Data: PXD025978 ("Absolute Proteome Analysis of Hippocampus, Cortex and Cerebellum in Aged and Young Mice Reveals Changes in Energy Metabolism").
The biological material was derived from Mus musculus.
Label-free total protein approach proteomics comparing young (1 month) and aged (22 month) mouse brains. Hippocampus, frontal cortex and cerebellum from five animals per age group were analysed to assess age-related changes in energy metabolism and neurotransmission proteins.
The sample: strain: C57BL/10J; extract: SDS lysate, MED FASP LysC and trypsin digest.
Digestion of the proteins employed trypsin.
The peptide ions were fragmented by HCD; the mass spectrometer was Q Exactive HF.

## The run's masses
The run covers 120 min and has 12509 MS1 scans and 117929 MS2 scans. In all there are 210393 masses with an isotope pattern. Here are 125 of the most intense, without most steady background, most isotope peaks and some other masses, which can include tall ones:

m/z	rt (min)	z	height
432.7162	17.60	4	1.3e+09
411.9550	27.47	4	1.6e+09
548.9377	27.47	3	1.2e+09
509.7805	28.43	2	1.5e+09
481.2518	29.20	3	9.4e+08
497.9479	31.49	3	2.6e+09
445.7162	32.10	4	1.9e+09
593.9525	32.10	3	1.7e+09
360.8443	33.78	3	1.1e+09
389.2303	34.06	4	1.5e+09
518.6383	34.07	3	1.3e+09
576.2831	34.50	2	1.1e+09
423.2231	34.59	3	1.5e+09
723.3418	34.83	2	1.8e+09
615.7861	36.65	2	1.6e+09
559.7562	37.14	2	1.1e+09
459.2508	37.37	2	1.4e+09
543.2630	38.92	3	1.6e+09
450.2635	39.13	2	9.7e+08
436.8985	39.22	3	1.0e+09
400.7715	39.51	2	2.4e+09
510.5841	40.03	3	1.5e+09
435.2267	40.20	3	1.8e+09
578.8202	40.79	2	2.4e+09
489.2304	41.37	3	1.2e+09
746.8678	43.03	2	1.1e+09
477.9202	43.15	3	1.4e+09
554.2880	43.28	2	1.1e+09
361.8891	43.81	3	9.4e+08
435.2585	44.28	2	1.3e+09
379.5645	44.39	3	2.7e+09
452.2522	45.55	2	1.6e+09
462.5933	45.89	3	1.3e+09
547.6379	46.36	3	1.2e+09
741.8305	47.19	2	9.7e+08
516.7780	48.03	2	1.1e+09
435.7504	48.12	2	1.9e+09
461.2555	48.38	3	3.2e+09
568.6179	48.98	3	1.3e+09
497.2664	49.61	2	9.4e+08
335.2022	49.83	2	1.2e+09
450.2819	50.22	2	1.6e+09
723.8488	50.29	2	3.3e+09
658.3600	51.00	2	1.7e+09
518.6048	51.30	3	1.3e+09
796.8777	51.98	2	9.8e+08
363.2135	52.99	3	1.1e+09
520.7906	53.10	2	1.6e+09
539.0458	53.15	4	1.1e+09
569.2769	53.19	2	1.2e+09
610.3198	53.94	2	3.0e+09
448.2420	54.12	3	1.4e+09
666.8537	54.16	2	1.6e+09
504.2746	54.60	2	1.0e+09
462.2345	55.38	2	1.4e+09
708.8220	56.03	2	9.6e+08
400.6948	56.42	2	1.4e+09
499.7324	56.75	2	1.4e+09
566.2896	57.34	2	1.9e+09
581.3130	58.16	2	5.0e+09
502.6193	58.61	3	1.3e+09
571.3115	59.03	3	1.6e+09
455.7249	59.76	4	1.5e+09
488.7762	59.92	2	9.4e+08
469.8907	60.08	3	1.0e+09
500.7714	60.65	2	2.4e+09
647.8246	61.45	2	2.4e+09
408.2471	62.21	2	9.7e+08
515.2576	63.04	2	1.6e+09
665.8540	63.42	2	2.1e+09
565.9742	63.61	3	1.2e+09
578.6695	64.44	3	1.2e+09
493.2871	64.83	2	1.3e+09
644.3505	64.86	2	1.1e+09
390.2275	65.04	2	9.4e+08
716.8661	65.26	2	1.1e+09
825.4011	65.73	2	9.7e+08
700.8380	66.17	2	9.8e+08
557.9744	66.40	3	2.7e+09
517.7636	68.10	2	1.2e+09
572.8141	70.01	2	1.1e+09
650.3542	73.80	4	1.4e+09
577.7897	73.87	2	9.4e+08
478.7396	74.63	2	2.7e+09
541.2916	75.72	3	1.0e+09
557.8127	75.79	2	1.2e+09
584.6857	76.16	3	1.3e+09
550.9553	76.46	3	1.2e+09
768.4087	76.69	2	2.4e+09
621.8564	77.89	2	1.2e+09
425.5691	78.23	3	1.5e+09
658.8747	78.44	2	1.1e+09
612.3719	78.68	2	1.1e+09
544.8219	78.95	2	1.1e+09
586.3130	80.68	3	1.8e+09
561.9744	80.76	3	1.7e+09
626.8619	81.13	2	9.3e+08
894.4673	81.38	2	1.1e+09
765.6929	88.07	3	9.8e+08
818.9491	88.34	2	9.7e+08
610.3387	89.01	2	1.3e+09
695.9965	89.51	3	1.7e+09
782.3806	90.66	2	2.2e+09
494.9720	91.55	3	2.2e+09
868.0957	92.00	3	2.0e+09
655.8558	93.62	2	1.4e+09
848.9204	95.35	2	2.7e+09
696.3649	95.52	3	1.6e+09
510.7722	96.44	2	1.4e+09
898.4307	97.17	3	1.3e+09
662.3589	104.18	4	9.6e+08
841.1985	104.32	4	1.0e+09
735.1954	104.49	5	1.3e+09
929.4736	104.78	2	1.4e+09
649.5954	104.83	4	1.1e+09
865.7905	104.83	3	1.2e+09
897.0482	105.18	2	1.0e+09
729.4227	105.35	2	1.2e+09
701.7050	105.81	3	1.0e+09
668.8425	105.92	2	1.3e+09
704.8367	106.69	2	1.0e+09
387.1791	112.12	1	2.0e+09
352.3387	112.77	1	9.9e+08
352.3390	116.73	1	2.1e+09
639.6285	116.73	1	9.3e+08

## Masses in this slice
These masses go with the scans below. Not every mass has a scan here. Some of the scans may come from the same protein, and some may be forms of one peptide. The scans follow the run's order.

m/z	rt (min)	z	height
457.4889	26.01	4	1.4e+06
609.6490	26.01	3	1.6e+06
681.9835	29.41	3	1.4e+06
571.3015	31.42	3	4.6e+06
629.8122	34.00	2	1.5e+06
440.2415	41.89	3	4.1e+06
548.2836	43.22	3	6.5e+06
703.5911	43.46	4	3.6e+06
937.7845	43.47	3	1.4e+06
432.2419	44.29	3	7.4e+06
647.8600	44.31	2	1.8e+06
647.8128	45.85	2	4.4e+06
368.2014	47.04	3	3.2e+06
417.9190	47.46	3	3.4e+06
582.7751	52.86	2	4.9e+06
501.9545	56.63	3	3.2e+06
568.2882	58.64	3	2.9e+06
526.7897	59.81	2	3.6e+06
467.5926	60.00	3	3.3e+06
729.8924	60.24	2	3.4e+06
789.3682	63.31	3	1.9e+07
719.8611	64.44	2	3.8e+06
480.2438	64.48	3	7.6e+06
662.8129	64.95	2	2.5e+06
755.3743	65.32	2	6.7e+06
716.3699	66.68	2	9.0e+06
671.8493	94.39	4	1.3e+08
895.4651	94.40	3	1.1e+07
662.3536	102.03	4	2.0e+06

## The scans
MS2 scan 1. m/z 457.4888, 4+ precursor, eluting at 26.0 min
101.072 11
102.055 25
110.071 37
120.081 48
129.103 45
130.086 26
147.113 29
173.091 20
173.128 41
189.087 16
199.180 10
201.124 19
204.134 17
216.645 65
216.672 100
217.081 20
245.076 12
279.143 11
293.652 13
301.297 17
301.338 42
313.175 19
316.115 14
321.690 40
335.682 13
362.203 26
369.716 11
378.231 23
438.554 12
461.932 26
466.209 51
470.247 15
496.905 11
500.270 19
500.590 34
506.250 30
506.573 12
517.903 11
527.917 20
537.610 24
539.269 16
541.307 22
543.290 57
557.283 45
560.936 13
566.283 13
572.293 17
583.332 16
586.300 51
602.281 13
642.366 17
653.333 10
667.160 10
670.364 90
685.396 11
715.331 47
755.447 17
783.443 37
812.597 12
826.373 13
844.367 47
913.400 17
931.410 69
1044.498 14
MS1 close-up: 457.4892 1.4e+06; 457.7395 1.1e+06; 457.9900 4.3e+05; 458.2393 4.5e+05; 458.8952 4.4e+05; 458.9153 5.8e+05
Plausible peptides:
- LSQRGQLLSEESHSAGK (very high)
Protein: Nesprin-1 (Syne1, Q6ZWR6)
Fragment ions: 147.113 -> y1 +K; 204.134 -> y2 +G; 362.203 -> y4 +SA; 586.300 -> y6 +SH; 293.652 -> y6^2; 715.331 -> y7 +E; 844.367 -> y8 +E; 931.410 -> y9 +S; 466.209 -> y9^2; 1044.498 -> y10 +L; 201.124 -> b2 +LS; 670.364 -> b6; 335.682 -> b6^2; 783.443 -> b7 +L; 129.103 -> y1-H2O; 130.086 -> y1-NH3; 173.091 -> y4-NH3^2; 826.373 -> y8-H2O; 913.400 -> y9-H2O; 653.333 -> b6-NH3; 173.128 -> a2; 642.366 -> a6; 755.447 -> a7; 189.087 -> internal-SE-CO; 217.081 -> internal-SE; 470.247 -> internal-QRGQ; 101.072 -> immonium Q; 102.055 -> immonium E; 110.071 -> immonium H

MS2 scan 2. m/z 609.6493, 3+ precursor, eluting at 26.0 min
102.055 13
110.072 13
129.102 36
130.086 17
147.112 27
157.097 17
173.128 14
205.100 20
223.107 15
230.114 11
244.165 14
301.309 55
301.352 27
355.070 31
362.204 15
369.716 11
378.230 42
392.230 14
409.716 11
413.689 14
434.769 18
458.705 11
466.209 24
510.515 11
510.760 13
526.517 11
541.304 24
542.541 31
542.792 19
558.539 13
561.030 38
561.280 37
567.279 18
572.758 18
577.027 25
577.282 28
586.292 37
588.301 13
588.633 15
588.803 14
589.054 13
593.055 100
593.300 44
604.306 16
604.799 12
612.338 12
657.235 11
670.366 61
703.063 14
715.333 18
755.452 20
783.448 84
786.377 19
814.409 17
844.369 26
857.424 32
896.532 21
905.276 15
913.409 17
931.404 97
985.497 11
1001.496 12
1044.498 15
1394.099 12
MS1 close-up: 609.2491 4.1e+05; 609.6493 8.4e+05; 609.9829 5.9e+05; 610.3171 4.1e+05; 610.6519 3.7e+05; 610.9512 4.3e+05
The same neutral mass as scan 1, at another charge and at about the same time. Shared peaks include that scan's y1, y4, y6, y7, y8, y9, y9^2 and y10.
Plausible peptides:
- LSQRGQLLSEESHSAGK (very high)
Protein: Nesprin-1 (Syne1, Q6ZWR6)
Fragment ions: 147.112 -> y1 +K; 362.204 -> y4 +SAG; 586.292 -> y6 +SH; 715.333 -> y7 +E; 844.369 -> y8 +E; 931.404 -> y9 +S; 466.209 -> y9^2; 1044.498 -> y10 +L; 857.424 -> y16^2; 670.366 -> b6; 783.448 -> b7 +L; 392.230 -> b7^2; 896.532 -> b8 +L; 129.102 -> y1-H2O; 130.086 -> y1-NH3; 413.689 -> y8-H2O^2; 913.409 -> y9-H2O; 173.128 -> a2; 755.452 -> a7; 102.055 -> immonium E; 110.072 -> immonium H

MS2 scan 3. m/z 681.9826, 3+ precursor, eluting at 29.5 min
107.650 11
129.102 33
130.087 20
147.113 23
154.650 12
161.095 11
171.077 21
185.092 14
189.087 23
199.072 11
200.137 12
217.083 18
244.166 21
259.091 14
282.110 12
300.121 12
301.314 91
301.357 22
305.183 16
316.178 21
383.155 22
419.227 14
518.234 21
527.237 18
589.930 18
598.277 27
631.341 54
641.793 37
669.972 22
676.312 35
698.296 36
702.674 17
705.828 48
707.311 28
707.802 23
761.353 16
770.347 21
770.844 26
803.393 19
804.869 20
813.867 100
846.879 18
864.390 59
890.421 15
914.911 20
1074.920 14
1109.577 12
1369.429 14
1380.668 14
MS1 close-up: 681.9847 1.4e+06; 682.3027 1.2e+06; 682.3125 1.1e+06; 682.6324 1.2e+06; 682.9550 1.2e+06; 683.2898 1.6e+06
Plausible peptides:
- EELHRWSDTSGDPSATQK (high)
Protein: Nesprin-1 (Syne1, Q6ZWR6)
Fragment ions: 147.113 -> y1 +K; 631.341 -> y6; 316.178 -> y6^2; 803.393 -> y8 +GD; 890.421 -> y9 +S; 259.091 -> b2 +EE; 527.237 -> b8^2; 707.311 -> b12^2; 129.102 -> y1-H2O; 130.087 -> y1-NH3; 518.234 -> b8-H2O^2; 698.296 -> b12-H2O^2; 676.312 -> precursor-NH3^3; 282.110 -> internal-DPS-H2O; 300.121 -> internal-DPS

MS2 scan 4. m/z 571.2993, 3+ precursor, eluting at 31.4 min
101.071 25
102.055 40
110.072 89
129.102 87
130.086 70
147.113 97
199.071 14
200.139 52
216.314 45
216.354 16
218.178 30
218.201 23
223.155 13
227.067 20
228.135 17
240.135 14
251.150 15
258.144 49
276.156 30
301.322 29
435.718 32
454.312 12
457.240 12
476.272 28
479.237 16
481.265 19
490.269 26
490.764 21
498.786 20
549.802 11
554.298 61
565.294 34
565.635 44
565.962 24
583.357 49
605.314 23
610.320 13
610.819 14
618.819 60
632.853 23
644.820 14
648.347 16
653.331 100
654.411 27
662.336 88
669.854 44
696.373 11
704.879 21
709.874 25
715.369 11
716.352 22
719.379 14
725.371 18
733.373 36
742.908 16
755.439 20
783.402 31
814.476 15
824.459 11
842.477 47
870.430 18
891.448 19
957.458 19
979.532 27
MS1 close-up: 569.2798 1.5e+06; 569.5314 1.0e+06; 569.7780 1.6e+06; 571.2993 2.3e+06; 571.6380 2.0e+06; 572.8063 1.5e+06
Plausible peptides:
- RLLAEATSHQESIEK (high)
Protein: Nesprin-1 (Syne1, Q6ZWR6)
Fragment ions: 147.113 -> y1 +K; 276.156 -> y2 +E; 476.272 -> y4 +SI; 605.314 -> y5 +E; 733.373 -> y6 +Q; 870.430 -> y7 +H; 435.718 -> y7^2; 957.458 -> y8 +S; 479.237 -> y8^2; 454.312 -> b4; 583.357 -> b5 +E; 755.439 -> b7 +AT; 842.477 -> b8 +S; 979.532 -> b9 +H; 490.269 -> b9^2; 554.298 -> b10^2 +Q; 618.819 -> b11^2 +E; 662.336 -> b12^2 +S; 783.402 -> b14^2 +IE; 129.102 -> y1-H2O; 130.086 -> y1-NH3; 258.144 -> y2-H2O; 715.369 -> y6-H2O; 716.352 -> y6-NH3; 824.459 -> b8-H2O; 481.265 -> b9-H2O^2; 653.331 -> b12-H2O^2; 709.874 -> b13-H2O^2; 814.476 -> a8; 565.294 -> precursor-H2O^3; 565.635 -> precursor-NH3^3; 101.071 -> immonium Q; 102.055 -> immonium E; 110.072 -> immonium H

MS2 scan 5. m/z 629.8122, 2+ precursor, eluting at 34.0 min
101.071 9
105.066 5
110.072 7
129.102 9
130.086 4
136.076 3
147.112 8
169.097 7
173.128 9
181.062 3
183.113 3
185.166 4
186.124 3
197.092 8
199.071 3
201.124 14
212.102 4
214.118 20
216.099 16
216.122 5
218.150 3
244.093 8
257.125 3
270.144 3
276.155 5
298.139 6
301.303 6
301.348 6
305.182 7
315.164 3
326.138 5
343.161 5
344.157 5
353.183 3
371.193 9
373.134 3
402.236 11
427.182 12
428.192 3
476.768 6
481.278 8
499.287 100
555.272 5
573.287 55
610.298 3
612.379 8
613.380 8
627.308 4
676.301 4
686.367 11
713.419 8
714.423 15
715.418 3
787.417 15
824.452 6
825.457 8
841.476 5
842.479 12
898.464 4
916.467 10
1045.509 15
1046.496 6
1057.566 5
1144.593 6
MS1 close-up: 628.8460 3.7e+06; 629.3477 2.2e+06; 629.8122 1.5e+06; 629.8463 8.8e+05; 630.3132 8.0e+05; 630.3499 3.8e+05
Plausible peptides:
- VNEETLPAEEK (very high)
Protein: Nesprin-1 (Syne1, Q6ZWR6)
Fragment ions: 147.112 -> y1 +K; 276.155 -> y2 +E; 573.287 -> y5 +PAE; 686.367 -> y6 +L; 787.417 -> y7 +T; 916.467 -> y8 +E; 1045.509 -> y9 +E; 214.118 -> b2 +VN; 343.161 -> b3 +E; 129.102 -> y1-H2O; 130.086 -> y1-NH3; 555.272 -> y5-H2O; 898.464 -> y8-H2O; 197.092 -> b2-NH3; 326.138 -> b3-NH3; 186.124 -> a2; 315.164 -> a3; 298.139 -> internal-PAE; 373.134 -> internal-NEE; 427.182 -> internal-PAEE

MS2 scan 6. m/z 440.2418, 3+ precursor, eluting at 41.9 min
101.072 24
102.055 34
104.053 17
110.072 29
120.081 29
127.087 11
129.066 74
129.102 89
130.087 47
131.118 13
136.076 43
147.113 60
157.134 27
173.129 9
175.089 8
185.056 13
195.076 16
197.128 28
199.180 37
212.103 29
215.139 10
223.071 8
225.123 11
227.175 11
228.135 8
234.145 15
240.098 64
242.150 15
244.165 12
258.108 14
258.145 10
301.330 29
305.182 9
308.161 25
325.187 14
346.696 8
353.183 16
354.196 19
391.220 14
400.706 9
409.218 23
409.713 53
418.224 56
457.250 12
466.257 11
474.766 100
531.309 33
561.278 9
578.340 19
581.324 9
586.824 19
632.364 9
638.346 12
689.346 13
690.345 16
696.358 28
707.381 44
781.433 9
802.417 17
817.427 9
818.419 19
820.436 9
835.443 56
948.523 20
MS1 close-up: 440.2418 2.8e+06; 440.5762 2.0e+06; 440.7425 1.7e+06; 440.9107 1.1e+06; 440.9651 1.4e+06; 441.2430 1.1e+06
Plausible peptides:
- EQILQERFQK (very high)
Protein: Nesprin-1 (Syne1, Q6ZWR6)
Fragment ions: 147.113 -> y1 +K; 578.340 -> y4 +RFQ; 707.381 -> y5 +E; 354.196 -> y5^2; 835.443 -> y6 +Q; 418.224 -> y6^2; 948.523 -> y7 +L; 474.766 -> y7^2; 531.309 -> y8^2 +I; 258.108 -> b2 +EQ; 129.102 -> y1-H2O; 130.087 -> y1-NH3; 258.145 -> y2-NH3; 817.427 -> y6-H2O; 818.419 -> y6-NH3; 409.218 -> y6-H2O^2; 409.713 -> y6-NH3^2; 586.824 -> y9-NH3^2; 240.098 -> b2-H2O; 353.183 -> b3-H2O; 102.055 -> a1; 199.180 -> internal-IL-CO; 227.175 -> internal-IL; 242.150 -> internal-QI; 561.278 -> internal-QERF; 101.072 -> immonium Q; 120.081 -> immonium F

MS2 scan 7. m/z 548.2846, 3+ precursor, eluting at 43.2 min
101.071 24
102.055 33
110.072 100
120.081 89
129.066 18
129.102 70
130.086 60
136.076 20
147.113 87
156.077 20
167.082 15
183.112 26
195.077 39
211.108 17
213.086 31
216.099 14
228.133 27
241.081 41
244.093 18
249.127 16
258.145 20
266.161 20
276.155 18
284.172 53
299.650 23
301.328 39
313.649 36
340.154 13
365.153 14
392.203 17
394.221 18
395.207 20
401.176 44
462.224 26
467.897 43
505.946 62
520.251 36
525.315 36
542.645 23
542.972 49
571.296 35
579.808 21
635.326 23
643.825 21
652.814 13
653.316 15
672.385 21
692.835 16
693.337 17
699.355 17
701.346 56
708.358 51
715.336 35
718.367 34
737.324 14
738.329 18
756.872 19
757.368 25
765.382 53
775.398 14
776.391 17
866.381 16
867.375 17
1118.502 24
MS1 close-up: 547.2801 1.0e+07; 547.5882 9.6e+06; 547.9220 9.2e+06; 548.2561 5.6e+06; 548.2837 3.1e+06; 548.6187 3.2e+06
Plausible peptides:
- LNEQQELQRDIEK (high)
Protein: Nesprin-1 (Syne1, Q6ZWR6)
Fragment ions: 147.113 -> y1 +K; 276.155 -> y2 +E; 579.808 -> y9^2; 708.358 -> y11^2 +EQ; 765.382 -> y12^2 +N; 228.133 -> b2 +LN; 129.102 -> y1-H2O; 130.086 -> y1-NH3; 258.145 -> y2-H2O; 571.296 -> y9-NH3^2; 635.326 -> y10-NH3^2; 699.355 -> y11-H2O^2; 756.872 -> y12-NH3^2; 211.108 -> b2-NH3; 340.154 -> b3-NH3; 101.071 -> immonium Q; 102.055 -> immonium E; 757.368 -> y12-NH3^2 isotope

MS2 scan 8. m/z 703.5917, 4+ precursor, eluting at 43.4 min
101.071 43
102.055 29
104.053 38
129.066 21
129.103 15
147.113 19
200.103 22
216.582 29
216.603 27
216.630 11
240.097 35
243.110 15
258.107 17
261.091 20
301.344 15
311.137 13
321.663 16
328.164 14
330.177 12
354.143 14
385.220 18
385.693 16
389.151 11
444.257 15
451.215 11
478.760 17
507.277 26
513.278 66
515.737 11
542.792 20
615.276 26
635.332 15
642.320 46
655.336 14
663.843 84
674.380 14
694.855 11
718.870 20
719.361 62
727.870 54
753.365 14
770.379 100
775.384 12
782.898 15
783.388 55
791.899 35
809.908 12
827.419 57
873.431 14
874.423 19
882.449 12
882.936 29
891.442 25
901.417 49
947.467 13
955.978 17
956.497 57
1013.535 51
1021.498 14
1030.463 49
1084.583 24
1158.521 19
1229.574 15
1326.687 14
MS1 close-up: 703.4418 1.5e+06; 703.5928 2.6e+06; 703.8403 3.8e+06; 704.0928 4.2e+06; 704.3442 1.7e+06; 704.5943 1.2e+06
Plausible peptides:
- RDLQEQMEQAQQGGQAGPGQEELRK (very high)
Protein: Nesprin-1 (Syne1, Q6ZWR6)
Fragment ions: 147.113 -> y1 +K; 674.380 -> y5; 478.760 -> y8^2 +PGQ; 1013.535 -> y9 +G; 507.277 -> y9^2; 1084.583 -> y10 +A; 542.792 -> y10^2; 635.332 -> y12^2 +GQ; 1326.687 -> y13 +G; 663.843 -> y13^2; 727.870 -> y14^2 +Q; 791.899 -> y15^2 +Q; 827.419 -> y16^2 +A; 891.442 -> y17^2 +Q; 955.978 -> y18^2 +E; 1021.498 -> y19^2 +M; 385.220 -> b3 +RDL; 513.278 -> b4 +Q; 642.320 -> b5 +E; 321.663 -> b5^2; 770.379 -> b6 +Q; 385.693 -> b6^2; 901.417 -> b7 +M; 451.215 -> b7^2; 1030.463 -> b8 +E; 515.737 -> b8^2; 1158.521 -> b9 +Q; 1229.574 -> b10 +A; 615.276 -> b10^2; 129.103 -> y1-H2O; 655.336 -> y13-NH3^2; 718.870 -> y14-H2O^2; 719.361 -> y14-NH3^2; 782.898 -> y15-H2O^2; 783.388 -> y15-NH3^2; 882.449 -> y17-H2O^2; 882.936 -> y17-NH3^2; 947.467 -> y18-NH3^2; 753.365 -> b6-NH3; 873.431 -> a7; 129.066 -> internal-AG; 200.103 -> internal-QA; 240.097 -> internal-QE-H2O; 243.110 -> internal-QGG; 258.107 -> internal-QE; 261.091 -> internal-ME; 328.164 -> internal-QAQ; 389.151 -> internal-EQM; 101.071 -> immonium Q; 102.055 -> immonium E; 104.053 -> immonium M

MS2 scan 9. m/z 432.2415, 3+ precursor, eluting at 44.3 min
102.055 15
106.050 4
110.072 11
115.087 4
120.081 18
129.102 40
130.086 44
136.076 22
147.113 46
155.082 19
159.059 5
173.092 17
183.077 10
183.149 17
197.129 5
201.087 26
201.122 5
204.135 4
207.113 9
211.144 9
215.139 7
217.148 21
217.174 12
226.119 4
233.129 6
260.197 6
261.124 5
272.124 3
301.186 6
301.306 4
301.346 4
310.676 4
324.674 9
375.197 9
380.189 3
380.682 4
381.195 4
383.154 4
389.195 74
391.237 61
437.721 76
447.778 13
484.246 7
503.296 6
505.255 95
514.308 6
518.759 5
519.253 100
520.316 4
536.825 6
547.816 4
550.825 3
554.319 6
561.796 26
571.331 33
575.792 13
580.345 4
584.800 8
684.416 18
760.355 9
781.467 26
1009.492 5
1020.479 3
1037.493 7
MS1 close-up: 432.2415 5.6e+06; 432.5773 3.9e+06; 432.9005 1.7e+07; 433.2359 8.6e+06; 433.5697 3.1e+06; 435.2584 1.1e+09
Plausible peptides:
- EAAELPLGPRNK (very high)
Protein: Nesprin-1 (Syne1, Q6ZWR6)
Fragment ions: 147.113 -> y1 +K; 514.308 -> y4 +PRN; 571.331 -> y5 +G; 684.416 -> y6 +L; 781.467 -> y7 +P; 391.237 -> y7^2; 447.778 -> y8^2 +L; 547.816 -> y10^2 +AE; 201.087 -> b2 +EA; 272.124 -> b3 +A; 129.102 -> y1-H2O; 130.086 -> y1-NH3; 503.296 -> y9-H2O^2; 183.077 -> b2-H2O; 383.154 -> b4-H2O; 102.055 -> a1; 173.092 -> a2

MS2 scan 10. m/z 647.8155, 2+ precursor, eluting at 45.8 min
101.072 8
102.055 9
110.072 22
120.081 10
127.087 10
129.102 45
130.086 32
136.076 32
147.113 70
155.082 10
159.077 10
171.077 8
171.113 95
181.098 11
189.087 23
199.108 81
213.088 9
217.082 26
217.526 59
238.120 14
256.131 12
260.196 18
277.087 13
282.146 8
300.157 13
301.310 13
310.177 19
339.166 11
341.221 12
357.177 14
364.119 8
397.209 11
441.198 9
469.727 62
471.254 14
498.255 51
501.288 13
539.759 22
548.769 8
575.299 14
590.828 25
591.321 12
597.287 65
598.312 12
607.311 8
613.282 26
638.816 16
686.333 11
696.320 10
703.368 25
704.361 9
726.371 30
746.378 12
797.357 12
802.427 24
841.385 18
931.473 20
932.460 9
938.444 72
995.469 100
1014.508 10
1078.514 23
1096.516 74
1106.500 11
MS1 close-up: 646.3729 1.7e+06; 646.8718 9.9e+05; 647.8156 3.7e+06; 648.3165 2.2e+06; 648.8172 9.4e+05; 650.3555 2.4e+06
Plausible peptides:
- TPTGPDLDTSYK (high)
Protein: Nesprin-1 (Syne1, Q6ZWR6)
Fragment ions: 147.113 -> y1 +K; 310.177 -> y2 +Y; 397.209 -> y3 +S; 498.255 -> y4 +T; 613.282 -> y5 +D; 726.371 -> y6 +L; 841.385 -> y7 +D; 938.444 -> y8 +P; 469.727 -> y8^2; 995.469 -> y9 +G; 1096.516 -> y10 +T; 597.287 -> y11^2 +P; 199.108 -> b2 +TP; 300.157 -> b3 +T; 357.177 -> b4 +G; 129.102 -> y1-H2O; 130.086 -> y1-NH3; 1078.514 -> y10-H2O; 539.759 -> y10-H2O^2; 181.098 -> b2-H2O; 282.146 -> b3-H2O; 339.166 -> b4-H2O; 171.113 -> a2; 127.087 -> internal-GP-CO; 155.082 -> internal-GP; 159.077 -> internal-TG; 171.077 -> internal-TS-H2O; 189.087 -> internal-TS; 213.088 -> internal-PD; 217.082 -> internal-DT; 238.120 -> internal-PTG-H2O; 256.131 -> internal-PTG; 441.198 -> internal-PDLD; 136.076 -> immonium Y

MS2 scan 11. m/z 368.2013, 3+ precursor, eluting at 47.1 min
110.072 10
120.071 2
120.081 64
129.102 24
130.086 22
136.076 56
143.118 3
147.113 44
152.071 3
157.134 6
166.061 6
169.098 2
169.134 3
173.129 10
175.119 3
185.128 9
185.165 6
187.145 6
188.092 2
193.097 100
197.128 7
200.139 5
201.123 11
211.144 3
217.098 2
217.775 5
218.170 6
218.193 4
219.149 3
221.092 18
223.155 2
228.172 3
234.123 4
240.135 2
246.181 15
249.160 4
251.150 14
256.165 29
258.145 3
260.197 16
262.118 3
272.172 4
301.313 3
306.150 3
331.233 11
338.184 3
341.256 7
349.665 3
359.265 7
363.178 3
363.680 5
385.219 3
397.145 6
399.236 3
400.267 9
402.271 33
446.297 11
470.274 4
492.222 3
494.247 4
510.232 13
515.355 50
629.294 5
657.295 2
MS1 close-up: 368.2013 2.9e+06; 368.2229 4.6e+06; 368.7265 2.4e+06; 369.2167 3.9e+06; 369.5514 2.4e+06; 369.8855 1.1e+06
Plausible peptides:
- IHSGDFSLVK (very high)
Protein: Nesprin-1 (Syne1, Q6ZWR6)
Fragment ions: 147.113 -> y1 +K; 246.181 -> y2 +V; 359.265 -> y3 +L; 446.297 -> y4 +S; 251.150 -> b2 +IH; 338.184 -> b3 +S; 510.232 -> b5 +GD; 657.295 -> b6 +F; 129.102 -> y1-H2O; 130.086 -> y1-NH3; 228.172 -> y2-H2O; 341.256 -> y3-H2O; 492.222 -> b5-H2O; 223.155 -> a2; 397.145 -> internal-HSGD; 110.072 -> immonium H; 120.081 -> immonium F

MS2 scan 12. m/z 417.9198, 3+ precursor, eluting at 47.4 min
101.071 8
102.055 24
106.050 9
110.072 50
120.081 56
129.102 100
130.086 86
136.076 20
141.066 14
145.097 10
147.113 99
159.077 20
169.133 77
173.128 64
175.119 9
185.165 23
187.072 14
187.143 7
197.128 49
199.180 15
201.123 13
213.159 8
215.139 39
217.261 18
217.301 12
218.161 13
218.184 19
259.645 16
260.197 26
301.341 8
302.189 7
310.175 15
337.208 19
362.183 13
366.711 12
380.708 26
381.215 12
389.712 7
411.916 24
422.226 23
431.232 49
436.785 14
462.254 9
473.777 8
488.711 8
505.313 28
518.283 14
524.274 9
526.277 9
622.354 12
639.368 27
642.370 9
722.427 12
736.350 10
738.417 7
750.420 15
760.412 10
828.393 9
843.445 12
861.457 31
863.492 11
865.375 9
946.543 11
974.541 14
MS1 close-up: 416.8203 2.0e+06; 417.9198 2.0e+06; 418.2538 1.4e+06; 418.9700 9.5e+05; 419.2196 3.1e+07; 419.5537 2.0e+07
Plausible peptides:
- ELHRLETILK (very high)
Protein: Nesprin-1 (Syne1, Q6ZWR6)
Fragment ions: 147.113 -> y1 +K; 260.197 -> y2 +L; 187.143 -> y3^2 +I; 302.189 -> y5^2 +ET; 436.785 -> y7^2 +RL; 505.313 -> y8^2 +H; 337.208 -> y8^3; 389.712 -> b6^2; 129.102 -> y1-H2O; 130.086 -> y1-NH3; 362.183 -> b3-H2O; 518.283 -> b4-H2O; 259.645 -> b4-H2O^2; 760.412 -> b6-H2O; 380.708 -> b6-H2O^2; 861.457 -> b7-H2O; 431.232 -> b7-H2O^2; 974.541 -> b8-H2O; 102.055 -> a1; 215.139 -> a2; 411.916 -> precursor-H2O^3; 110.072 -> immonium H

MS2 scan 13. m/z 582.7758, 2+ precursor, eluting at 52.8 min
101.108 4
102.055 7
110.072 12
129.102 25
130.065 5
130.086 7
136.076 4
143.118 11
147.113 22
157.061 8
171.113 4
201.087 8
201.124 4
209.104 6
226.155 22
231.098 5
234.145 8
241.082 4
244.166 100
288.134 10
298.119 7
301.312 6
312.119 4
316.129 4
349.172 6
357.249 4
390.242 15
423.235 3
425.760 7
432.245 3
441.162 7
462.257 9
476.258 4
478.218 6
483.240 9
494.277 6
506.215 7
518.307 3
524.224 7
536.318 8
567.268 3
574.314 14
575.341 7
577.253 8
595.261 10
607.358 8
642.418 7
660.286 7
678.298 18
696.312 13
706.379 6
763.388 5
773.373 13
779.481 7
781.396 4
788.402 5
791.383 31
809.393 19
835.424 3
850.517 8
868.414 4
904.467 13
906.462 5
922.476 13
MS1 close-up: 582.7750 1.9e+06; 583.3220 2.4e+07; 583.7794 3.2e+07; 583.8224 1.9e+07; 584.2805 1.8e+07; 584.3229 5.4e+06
Plausible peptides:
- EEAEMILDSK (very high)
Protein: Nesprin-1 (Syne1, Q6ZWR6)
Fragment ions: 147.113 -> y1 +K; 234.145 -> y2 +S; 349.172 -> y3 +D; 462.257 -> y4 +L; 575.341 -> y5 +I; 706.379 -> y6 +M; 835.424 -> y7 +E; 906.462 -> y8 +A; 129.102 -> y1-H2O; 130.086 -> y1-NH3; 241.082 -> b2-H2O; 312.119 -> b3-H2O; 441.162 -> b4-H2O; 102.055 -> a1; 231.098 -> a2; 101.108 -> immonium K
Probably co-isolated: EWAHATIIPK (2+), giving 244.166 -> y2; 316.129 -> b2; 357.249 -> y3; 524.224 -> b4; 595.261 -> b5; 642.418 -> y6; 696.312 -> b6; 779.481 -> y7; 809.393 -> b7; 850.517 -> y8; 922.476 -> b8

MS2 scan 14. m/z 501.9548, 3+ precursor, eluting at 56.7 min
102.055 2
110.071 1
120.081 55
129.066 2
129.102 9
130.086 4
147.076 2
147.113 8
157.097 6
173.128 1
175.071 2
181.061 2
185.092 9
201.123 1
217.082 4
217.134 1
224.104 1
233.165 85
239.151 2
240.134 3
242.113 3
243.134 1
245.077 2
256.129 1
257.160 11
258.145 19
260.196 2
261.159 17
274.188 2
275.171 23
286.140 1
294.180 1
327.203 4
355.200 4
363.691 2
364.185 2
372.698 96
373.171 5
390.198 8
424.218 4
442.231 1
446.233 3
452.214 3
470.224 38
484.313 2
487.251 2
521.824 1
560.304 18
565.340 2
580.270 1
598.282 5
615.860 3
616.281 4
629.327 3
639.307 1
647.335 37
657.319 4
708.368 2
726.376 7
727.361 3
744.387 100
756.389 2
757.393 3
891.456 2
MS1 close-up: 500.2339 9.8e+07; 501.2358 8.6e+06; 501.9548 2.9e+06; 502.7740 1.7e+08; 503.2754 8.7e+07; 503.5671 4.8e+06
Plausible peptides:
- SSVTSTGNQLLRLK (high)
Protein: Nesprin-1 (Syne1, Q6ZWR6)
Fragment ions: 147.113 -> y1 +K; 260.196 -> y2 +L; 521.824 -> y9^2; 565.340 -> y10^2 +S; 615.860 -> y11^2 +T; 175.071 -> b2 +SS; 129.102 -> y1-H2O; 130.086 -> y1-NH3; 256.129 -> b3-H2O; 147.076 -> a2

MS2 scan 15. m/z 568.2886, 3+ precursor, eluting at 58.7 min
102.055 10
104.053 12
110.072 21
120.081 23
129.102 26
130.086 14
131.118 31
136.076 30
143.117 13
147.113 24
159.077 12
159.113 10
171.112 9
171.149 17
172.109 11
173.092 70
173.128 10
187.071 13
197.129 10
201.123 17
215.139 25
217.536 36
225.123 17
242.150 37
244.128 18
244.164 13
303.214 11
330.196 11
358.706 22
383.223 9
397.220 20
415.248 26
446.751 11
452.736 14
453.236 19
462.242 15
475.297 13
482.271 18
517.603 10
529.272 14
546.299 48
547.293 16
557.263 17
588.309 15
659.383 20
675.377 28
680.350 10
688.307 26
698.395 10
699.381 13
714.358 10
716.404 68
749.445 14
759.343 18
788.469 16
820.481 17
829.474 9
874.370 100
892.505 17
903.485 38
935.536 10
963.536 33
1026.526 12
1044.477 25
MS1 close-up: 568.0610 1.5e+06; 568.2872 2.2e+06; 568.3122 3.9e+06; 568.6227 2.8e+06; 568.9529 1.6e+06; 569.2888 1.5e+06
Plausible peptides:
- DADRVMADLGLNERK (very high)
Protein: Nesprin-1 (Syne1, Q6ZWR6)
Fragment ions: 147.113 -> y1 +K; 303.214 -> y2 +R; 546.299 -> y4 +NE; 659.383 -> y5 +L; 330.196 -> y5^2; 716.404 -> y6 +G; 358.706 -> y6^2; 415.248 -> y7^2 +L; 187.071 -> b2 +DA; 557.263 -> b5 +DRV; 688.307 -> b6 +M; 759.343 -> b7 +A; 874.370 -> b8 +D; 1044.477 -> b10 +LG; 129.102 -> y1-H2O; 130.086 -> y1-NH3; 529.272 -> y4-NH3; 698.395 -> y6-H2O; 699.381 -> y6-NH3; 159.077 -> a2; 102.055 -> immonium E; 104.053 -> immonium M

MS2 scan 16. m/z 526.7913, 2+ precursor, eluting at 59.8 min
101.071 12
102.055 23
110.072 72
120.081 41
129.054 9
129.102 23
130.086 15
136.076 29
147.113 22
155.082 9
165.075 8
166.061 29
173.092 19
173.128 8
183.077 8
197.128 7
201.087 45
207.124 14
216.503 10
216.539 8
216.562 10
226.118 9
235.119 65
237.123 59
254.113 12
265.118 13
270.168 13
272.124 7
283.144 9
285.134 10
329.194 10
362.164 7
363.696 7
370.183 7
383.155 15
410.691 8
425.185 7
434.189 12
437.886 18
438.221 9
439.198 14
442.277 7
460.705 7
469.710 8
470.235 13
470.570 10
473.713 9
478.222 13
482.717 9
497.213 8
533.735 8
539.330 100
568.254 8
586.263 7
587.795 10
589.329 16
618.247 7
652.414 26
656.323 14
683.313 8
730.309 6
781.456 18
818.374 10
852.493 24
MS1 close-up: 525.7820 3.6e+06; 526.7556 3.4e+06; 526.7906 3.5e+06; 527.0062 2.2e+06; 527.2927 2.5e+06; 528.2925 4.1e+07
Against scan 9, this peptide measures about 242.13 Da lighter. Recurring here: that scan's b2 and b3. Moved by the same mass, divided by the ion's charge: that scan's y5 to 329.194 (y3 here), y6 to 442.277 (y4 here), y7 to 539.330 (y5 here), y7^2 to 270.168 (y5^2 here).
Plausible peptides:
- EAAELPLGPR (very high)
Protein: Nesprin-1 (Syne1, Q6ZWR6)
Fragment ions: 329.194 -> y3 +GPR; 442.277 -> y4 +L; 539.330 -> y5 +P; 270.168 -> y5^2; 652.414 -> y6 +L; 781.456 -> y7 +E; 852.493 -> y8 +A; 201.087 -> b2 +EA; 272.124 -> b3 +A; 183.077 -> b2-H2O; 254.113 -> b3-H2O; 383.155 -> b4-H2O; 102.055 -> a1; 173.092 -> a2

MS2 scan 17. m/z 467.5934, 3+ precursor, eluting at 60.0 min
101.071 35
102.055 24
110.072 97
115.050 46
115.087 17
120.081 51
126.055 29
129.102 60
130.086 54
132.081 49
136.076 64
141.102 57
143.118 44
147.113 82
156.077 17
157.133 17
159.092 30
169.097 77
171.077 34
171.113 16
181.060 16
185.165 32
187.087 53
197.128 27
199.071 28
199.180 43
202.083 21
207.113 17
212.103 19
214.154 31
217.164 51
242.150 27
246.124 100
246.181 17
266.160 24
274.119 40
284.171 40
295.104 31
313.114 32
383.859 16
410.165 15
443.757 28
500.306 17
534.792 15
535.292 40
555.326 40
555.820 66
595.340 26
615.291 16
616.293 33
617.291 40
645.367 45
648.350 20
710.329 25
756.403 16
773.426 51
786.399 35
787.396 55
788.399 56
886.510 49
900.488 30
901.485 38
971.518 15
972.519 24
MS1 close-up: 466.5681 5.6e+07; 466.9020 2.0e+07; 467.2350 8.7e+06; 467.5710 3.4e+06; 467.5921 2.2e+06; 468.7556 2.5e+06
Plausible peptides:
- SWQLLQGRVGEK (very high)
Protein: Nesprin-1 (Syne1, Q6ZWR6)
Fragment ions: 147.113 -> y1 +K; 645.367 -> y6; 773.426 -> y7 +Q; 886.510 -> y8 +L; 443.757 -> y8^2; 274.119 -> b2 +SW; 756.403 -> b6; 129.102 -> y1-H2O; 130.086 -> y1-NH3; 555.326 -> y10-H2O^2; 555.820 -> y10-NH3^2; 246.124 -> a2; 101.071 -> immonium Q; 102.055 -> immonium E; 159.092 -> immonium W

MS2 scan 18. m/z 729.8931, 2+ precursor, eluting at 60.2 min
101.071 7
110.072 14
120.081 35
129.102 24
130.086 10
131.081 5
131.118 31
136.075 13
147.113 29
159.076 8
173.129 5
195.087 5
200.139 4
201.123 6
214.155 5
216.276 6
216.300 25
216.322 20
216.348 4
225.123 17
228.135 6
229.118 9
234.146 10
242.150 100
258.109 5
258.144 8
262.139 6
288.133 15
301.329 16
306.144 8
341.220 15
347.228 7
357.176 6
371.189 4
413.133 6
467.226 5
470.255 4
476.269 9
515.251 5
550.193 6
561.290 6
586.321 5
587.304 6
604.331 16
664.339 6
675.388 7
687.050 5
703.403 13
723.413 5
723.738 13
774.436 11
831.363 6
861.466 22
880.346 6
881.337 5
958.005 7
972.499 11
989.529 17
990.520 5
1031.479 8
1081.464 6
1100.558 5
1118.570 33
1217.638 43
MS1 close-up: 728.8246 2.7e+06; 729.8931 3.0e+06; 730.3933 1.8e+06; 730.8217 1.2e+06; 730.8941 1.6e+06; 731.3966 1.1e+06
Plausible peptides:
- LQVEQSAVQELSK (very high)
Protein: Nesprin-1 (Syne1, Q6ZWR6)
Fragment ions: 147.113 -> y1 +K; 234.146 -> y2 +S; 347.228 -> y3 +L; 476.269 -> y4 +E; 604.331 -> y5 +Q; 703.403 -> y6 +V; 774.436 -> y7 +A; 861.466 -> y8 +S; 989.529 -> y9 +Q; 1118.570 -> y10 +E; 1217.638 -> y11 +V; 242.150 -> b2 +LQ; 341.220 -> b3 +V; 470.255 -> b4 +E; 129.102 -> y1-H2O; 130.086 -> y1-NH3; 586.321 -> y5-H2O; 587.304 -> y5-NH3; 972.499 -> y9-NH3; 1100.558 -> y10-H2O; 664.339 -> y12-H2O^2; 225.123 -> b2-NH3; 214.155 -> a2; 131.081 -> internal-SA-CO; 159.076 -> internal-SA; 173.129 -> internal-LS-CO; 200.139 -> internal-QV-CO; 201.123 -> internal-LS; 228.135 -> internal-QV; 229.118 -> internal-VE; 258.109 -> internal-EQ; 258.144 -> internal-SAV; 357.176 -> internal-QVE; 101.071 -> immonium Q

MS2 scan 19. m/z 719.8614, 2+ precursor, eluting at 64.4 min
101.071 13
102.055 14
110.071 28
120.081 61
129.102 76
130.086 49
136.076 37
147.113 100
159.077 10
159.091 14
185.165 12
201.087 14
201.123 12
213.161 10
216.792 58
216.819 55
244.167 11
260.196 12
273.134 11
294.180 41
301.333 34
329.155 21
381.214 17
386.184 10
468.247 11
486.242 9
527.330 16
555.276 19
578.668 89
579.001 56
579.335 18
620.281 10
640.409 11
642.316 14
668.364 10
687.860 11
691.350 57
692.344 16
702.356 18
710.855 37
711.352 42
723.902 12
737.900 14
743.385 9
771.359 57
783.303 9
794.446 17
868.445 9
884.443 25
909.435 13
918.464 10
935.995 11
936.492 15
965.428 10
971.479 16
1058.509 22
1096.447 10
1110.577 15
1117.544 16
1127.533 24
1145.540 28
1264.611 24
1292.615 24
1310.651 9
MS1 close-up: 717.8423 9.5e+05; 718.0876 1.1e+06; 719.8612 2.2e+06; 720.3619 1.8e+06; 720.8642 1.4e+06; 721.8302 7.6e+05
Plausible peptides:
- RGDELAELSSSFK (very high)
Protein: Nesprin-1 (Syne1, Q6ZWR6)
Fragment ions: 147.113 -> y1 +K; 294.180 -> y2 +F; 381.214 -> y3 +S; 468.247 -> y4 +S; 555.276 -> y5 +S; 668.364 -> y6 +L; 868.445 -> y8 +AE; 1110.577 -> y10 +EL; 329.155 -> b3 +RGD; 642.316 -> b6 +ELA; 771.359 -> b7 +E; 386.184 -> b7^2; 884.443 -> b8 +L; 971.479 -> b9 +S; 486.242 -> b9^2; 1058.509 -> b10 +S; 1145.540 -> b11 +S; 1292.615 -> b12 +F; 129.102 -> y1-H2O; 130.086 -> y1-NH3; 1264.611 -> y12-H2O; 1127.533 -> b11-H2O; 1117.544 -> a11; 710.855 -> precursor-H2O^2; 711.352 -> precursor-NH3^2; 201.087 -> internal-AE; 201.123 -> internal-LS; 102.055 -> immonium E; 120.081 -> immonium F

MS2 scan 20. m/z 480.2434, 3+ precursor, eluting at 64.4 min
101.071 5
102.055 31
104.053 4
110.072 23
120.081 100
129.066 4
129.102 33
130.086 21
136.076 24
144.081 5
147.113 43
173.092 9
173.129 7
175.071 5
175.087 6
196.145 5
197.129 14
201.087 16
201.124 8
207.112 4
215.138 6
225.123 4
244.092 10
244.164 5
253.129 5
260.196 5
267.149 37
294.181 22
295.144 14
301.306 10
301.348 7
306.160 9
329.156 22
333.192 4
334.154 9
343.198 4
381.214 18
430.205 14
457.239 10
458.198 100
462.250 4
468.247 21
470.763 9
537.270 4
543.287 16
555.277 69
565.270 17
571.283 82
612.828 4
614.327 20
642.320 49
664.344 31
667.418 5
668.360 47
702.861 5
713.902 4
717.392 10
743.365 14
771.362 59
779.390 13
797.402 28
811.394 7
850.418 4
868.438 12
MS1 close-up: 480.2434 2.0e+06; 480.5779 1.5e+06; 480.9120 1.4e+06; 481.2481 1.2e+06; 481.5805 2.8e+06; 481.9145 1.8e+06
The same neutral mass as scan 19, in a different charge state and at about the same time. Recurring here: that scan's b7, y1, y2, y3, y4, y5, y6 and y8.
Plausible peptides:
- RGDELAELSSSFK (very high)
Protein: Nesprin-1 (Syne1, Q6ZWR6)
Fragment ions: 147.113 -> y1 +K; 294.181 -> y2 +F; 381.214 -> y3 +S; 468.247 -> y4 +S; 555.277 -> y5 +S; 668.360 -> y6 +L; 797.402 -> y7 +E; 868.438 -> y8 +A; 329.156 -> b3 +RGD; 458.198 -> b4 +E; 571.283 -> b5 +L; 642.320 -> b6 +A; 771.362 -> b7 +E; 129.102 -> y1-H2O; 130.086 -> y1-NH3; 537.270 -> y5-H2O; 779.390 -> y7-H2O; 430.205 -> a4; 543.287 -> a5; 614.327 -> a6; 743.365 -> a7; 173.092 -> internal-AE-CO; 173.129 -> internal-LS-CO; 175.071 -> internal-SS; 201.087 -> internal-AE; 201.124 -> internal-LS; 102.055 -> immonium E; 120.081 -> immonium F

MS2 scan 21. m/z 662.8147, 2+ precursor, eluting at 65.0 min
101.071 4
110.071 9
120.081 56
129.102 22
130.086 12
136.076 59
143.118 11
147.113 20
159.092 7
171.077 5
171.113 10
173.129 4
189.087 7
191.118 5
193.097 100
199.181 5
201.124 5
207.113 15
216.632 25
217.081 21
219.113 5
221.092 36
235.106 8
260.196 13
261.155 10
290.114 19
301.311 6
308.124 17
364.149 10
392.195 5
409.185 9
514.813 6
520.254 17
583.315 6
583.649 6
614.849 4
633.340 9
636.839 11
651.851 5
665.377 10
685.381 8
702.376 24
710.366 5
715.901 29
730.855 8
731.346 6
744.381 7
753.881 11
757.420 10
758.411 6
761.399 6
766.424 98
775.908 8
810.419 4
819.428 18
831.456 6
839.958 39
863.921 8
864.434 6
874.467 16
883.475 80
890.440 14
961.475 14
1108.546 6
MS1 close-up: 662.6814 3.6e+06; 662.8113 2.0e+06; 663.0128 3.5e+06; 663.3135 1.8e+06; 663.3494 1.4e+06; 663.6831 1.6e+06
Plausible peptides:
- TDFAEQLGAMNK (very high)
Protein: Nesprin-1 (Syne1, Q6ZWR6)
Fragment ions: 147.113 -> y1 +K; 261.155 -> y2 +N; 392.195 -> y3 +M; 520.254 -> y5 +GA; 633.340 -> y6 +L; 761.399 -> y7 +Q; 890.440 -> y8 +E; 961.475 -> y9 +A; 1108.546 -> y10 +F; 217.081 -> b2 +TD; 364.149 -> b3 +F; 129.102 -> y1-H2O; 130.086 -> y1-NH3; 189.087 -> a2; 101.071 -> immonium Q; 120.081 -> immonium F

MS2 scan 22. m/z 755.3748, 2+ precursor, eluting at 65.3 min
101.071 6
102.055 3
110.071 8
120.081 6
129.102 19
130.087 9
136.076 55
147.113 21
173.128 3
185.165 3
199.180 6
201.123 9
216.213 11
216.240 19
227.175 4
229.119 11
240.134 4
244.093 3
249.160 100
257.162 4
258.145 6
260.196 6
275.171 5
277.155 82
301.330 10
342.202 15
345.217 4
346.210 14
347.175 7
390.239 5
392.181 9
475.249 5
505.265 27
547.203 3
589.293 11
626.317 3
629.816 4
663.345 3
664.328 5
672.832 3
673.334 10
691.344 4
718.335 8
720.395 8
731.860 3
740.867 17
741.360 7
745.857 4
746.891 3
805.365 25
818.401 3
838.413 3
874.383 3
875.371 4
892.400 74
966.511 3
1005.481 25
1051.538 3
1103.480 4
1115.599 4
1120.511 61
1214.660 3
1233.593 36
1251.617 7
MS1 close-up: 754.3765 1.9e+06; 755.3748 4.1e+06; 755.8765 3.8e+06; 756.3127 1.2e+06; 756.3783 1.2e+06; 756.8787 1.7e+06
Plausible peptides:
- YLIDISSENEAQK (very high)
Protein: Nesprin-1 (Syne1, Q6ZWR6)
Fragment ions: 147.113 -> y1 +K; 275.171 -> y2 +Q; 346.210 -> y3 +A; 475.249 -> y4 +E; 589.293 -> y5 +N; 718.335 -> y6 +E; 805.365 -> y7 +S; 892.400 -> y8 +S; 1005.481 -> y9 +I; 1120.511 -> y10 +D; 1233.593 -> y11 +I; 277.155 -> b2 +YL; 390.239 -> b3 +I; 505.265 -> b4 +D; 129.102 -> y1-H2O; 130.087 -> y1-NH3; 257.162 -> y2-H2O; 258.145 -> y2-NH3; 874.383 -> y8-H2O; 875.371 -> y8-NH3; 1103.480 -> y10-NH3; 249.160 -> a2; 173.128 -> internal-IS-CO; 199.180 -> internal-LI-CO; 201.123 -> internal-IS; 227.175 -> internal-LI; 229.119 -> internal-ID; 244.093 -> internal-EN; 342.202 -> internal-LID; 101.071 -> immonium Q; 102.055 -> immonium E; 136.076 -> immonium Y

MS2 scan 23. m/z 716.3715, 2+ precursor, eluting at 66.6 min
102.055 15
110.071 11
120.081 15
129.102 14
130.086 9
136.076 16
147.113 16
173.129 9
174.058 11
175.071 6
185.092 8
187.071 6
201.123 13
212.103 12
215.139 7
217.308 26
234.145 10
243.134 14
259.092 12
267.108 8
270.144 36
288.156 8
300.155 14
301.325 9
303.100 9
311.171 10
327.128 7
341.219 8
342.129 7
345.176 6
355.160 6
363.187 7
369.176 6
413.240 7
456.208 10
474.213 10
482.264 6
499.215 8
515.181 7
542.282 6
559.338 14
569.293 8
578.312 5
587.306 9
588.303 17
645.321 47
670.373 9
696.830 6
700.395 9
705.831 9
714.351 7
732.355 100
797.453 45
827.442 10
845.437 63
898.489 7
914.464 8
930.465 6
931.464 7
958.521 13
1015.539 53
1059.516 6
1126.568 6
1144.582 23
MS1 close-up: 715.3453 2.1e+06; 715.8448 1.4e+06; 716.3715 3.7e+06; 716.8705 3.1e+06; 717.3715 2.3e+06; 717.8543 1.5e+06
Plausible peptides:
- SSLEGLISGPQESK (very high)
Protein: Nesprin-1 (Syne1, Q6ZWR6)
Fragment ions: 147.113 -> y1 +K; 234.145 -> y2 +S; 363.187 -> y3 +E; 588.303 -> y5 +PQ; 645.321 -> y6 +G; 732.355 -> y7 +S; 845.437 -> y8 +I; 958.521 -> y9 +L; 1015.539 -> y10 +G; 1144.582 -> y11 +E; 175.071 -> b2 +SS; 288.156 -> b3 +L; 474.213 -> b5 +EG; 587.306 -> b6 +L; 700.395 -> b7 +I; 129.102 -> y1-H2O; 130.086 -> y1-NH3; 345.176 -> y3-H2O; 714.351 -> y7-H2O; 1126.568 -> y11-H2O; 270.144 -> b3-H2O; 456.208 -> b5-H2O; 569.293 -> b6-H2O; 173.129 -> internal-SL-CO; 187.071 -> internal-EG; 201.123 -> internal-SL; 215.139 -> internal-LE-CO; 243.134 -> internal-LE; 300.155 -> internal-LEG; 355.160 -> internal-PQE; 413.240 -> internal-LEGL; 102.055 -> immonium E

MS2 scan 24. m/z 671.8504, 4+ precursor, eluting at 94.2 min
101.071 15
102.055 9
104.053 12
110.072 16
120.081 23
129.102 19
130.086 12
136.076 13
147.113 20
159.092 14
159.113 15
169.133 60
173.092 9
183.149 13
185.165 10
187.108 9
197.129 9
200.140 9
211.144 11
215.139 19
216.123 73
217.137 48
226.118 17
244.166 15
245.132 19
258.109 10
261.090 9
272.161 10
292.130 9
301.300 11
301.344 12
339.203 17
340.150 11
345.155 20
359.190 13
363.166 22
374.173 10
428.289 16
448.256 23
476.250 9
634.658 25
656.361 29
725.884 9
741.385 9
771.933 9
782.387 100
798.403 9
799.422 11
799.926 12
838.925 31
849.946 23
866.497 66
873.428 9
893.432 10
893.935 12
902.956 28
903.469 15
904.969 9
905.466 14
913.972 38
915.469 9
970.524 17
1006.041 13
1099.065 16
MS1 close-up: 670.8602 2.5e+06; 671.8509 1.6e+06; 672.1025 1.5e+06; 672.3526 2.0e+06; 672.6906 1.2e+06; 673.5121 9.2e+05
Plausible peptides:
- LMELDAAIQTFSERHSQLGQPLAK picked at isotope +1 (high)
Protein: Nesprin-1 (Syne1, Q6ZWR6)
Fragment ions: 147.113 -> y1 +K; 428.289 -> y4 +PLA; 725.884 -> y13^2; 799.422 -> y14^2 +F; 849.946 -> y15^2 +T; 913.972 -> y16^2 +Q; 970.524 -> y17^2 +I; 1006.041 -> y18^2 +A; 1099.065 -> y20^2 +DA; 245.132 -> b2 +LM; 374.173 -> b3 +E; 129.102 -> y1-H2O; 130.086 -> y1-NH3; 200.140 -> y2-H2O; 904.969 -> y16-H2O^2; 905.466 -> y16-NH3^2; 217.137 -> a2; 258.109 -> internal-DAA; 339.203 -> internal-QPL; 101.071 -> immonium Q; 102.055 -> immonium E; 104.053 -> immonium M; 110.072 -> immonium H; 120.081 -> immonium F; 799.926 -> y14^2 isotope

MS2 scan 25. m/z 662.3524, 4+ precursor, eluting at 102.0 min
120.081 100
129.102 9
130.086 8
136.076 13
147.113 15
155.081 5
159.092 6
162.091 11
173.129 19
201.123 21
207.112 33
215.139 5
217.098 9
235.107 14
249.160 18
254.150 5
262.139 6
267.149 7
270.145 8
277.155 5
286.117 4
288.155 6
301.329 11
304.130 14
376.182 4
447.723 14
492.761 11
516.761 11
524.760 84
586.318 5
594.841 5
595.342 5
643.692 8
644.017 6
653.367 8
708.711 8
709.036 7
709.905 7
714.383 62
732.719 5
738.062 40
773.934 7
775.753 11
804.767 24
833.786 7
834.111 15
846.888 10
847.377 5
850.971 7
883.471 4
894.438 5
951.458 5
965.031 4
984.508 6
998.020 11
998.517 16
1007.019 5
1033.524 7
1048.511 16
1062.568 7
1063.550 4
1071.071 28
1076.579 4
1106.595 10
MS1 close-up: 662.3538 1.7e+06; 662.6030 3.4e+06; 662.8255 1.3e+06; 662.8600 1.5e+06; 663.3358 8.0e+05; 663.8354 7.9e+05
Plausible peptides:
- FSSLAPDLDRLNELGYRLPLNDK (very high)
Protein: Nesprin-1 (Syne1, Q6ZWR6)
Fragment ions: 147.113 -> y1 +K; 262.139 -> y2 +D; 376.182 -> y3 +N; 586.318 -> y5 +PL; 594.841 -> y10^2; 850.971 -> y14^2; 965.031 -> y16^2 +LD; 643.692 -> y16^3; 1071.071 -> y18^2 +PD; 714.383 -> y18^3; 1106.595 -> y19^2 +A; 738.062 -> y19^3; 775.753 -> y20^3 +L; 804.767 -> y21^3 +S; 833.786 -> y22^3 +S; 235.107 -> b2 +FS; 129.102 -> y1-H2O; 130.086 -> y1-NH3; 1062.568 -> y18-NH3^2; 217.098 -> b2-H2O; 304.130 -> b3-H2O; 207.112 -> a2; 173.129 -> internal-SL-CO; 201.123 -> internal-SL; 270.145 -> internal-SSL-H2O; 288.155 -> internal-SSL; 120.081 -> immonium F; 136.076 -> immonium Y; 595.342 -> y10^2 isotope

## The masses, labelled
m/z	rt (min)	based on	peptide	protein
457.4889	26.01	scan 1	LSQRGQLLSEESHSAGK	Syne1
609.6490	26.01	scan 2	LSQRGQLLSEESHSAGK	Syne1
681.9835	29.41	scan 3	EELHRWSDTSGDPSATQK	Syne1
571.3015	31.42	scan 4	RLLAEATSHQESIEK	Syne1
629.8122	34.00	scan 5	VNEETLPAEEK	Syne1
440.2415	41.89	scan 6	EQILQERFQK	Syne1
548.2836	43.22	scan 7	LNEQQELQRDIEK	Syne1
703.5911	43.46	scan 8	RDLQEQMEQAQQGGQAGPGQEELRK	Syne1
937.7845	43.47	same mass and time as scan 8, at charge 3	RDLQEQMEQAQQGGQAGPGQEELRK	Syne1
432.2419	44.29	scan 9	EAAELPLGPRNK	Syne1
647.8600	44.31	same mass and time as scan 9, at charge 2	EAAELPLGPRNK	Syne1
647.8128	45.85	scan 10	TPTGPDLDTSYK	Syne1
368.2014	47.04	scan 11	IHSGDFSLVK	Syne1
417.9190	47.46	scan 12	ELHRLETILK	Syne1
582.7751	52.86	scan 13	EEAEMILDSK	Syne1
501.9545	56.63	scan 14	SSVTSTGNQLLRLK	Syne1
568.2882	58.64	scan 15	DADRVMADLGLNERK	Syne1
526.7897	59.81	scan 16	EAAELPLGPR	Syne1
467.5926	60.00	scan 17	SWQLLQGRVGEK	Syne1
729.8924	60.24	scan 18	LQVEQSAVQELSK	Syne1
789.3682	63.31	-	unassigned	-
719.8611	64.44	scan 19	RGDELAELSSSFK	Syne1
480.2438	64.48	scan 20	RGDELAELSSSFK	Syne1
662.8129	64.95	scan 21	TDFAEQLGAMNK	Syne1
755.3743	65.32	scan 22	YLIDISSENEAQK	Syne1
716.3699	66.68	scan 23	SSLEGLISGPQESK	Syne1
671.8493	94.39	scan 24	LMELDAAIQTFSERHSQLGQPLAK picked at isotope +1	Syne1
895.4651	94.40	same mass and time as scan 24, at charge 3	LMELDAAIQTFSERHSQLGQPLAK picked at isotope +1	Syne1
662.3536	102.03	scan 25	FSSLAPDLDRLNELGYRLPLNDK	Syne1

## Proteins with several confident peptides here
- Scans 1, 2, 3, 4, 5, 6, 7, 8, 9, 10, 11, 12, 13, 14, 15, 16, 17, 18, 19, 20, 21, 22, 23, 24 and 25: 23 peptides of Nesprin-1 (Syne1, Q6ZWR6). These scans cover residues 1190-1215, 1243-1266, 1290-1314, 1400-1411, 2157-2166, 2575-2591, 2859-2876, 3060-3069, 4405-4419, 4802-4812, 5360-5374, 5474-5497, 6553-6565, 6789-6798, 6860-6873, 6993-7016, 7406-7428, 7929-7941 and 8363-8374 of its 8799 residues.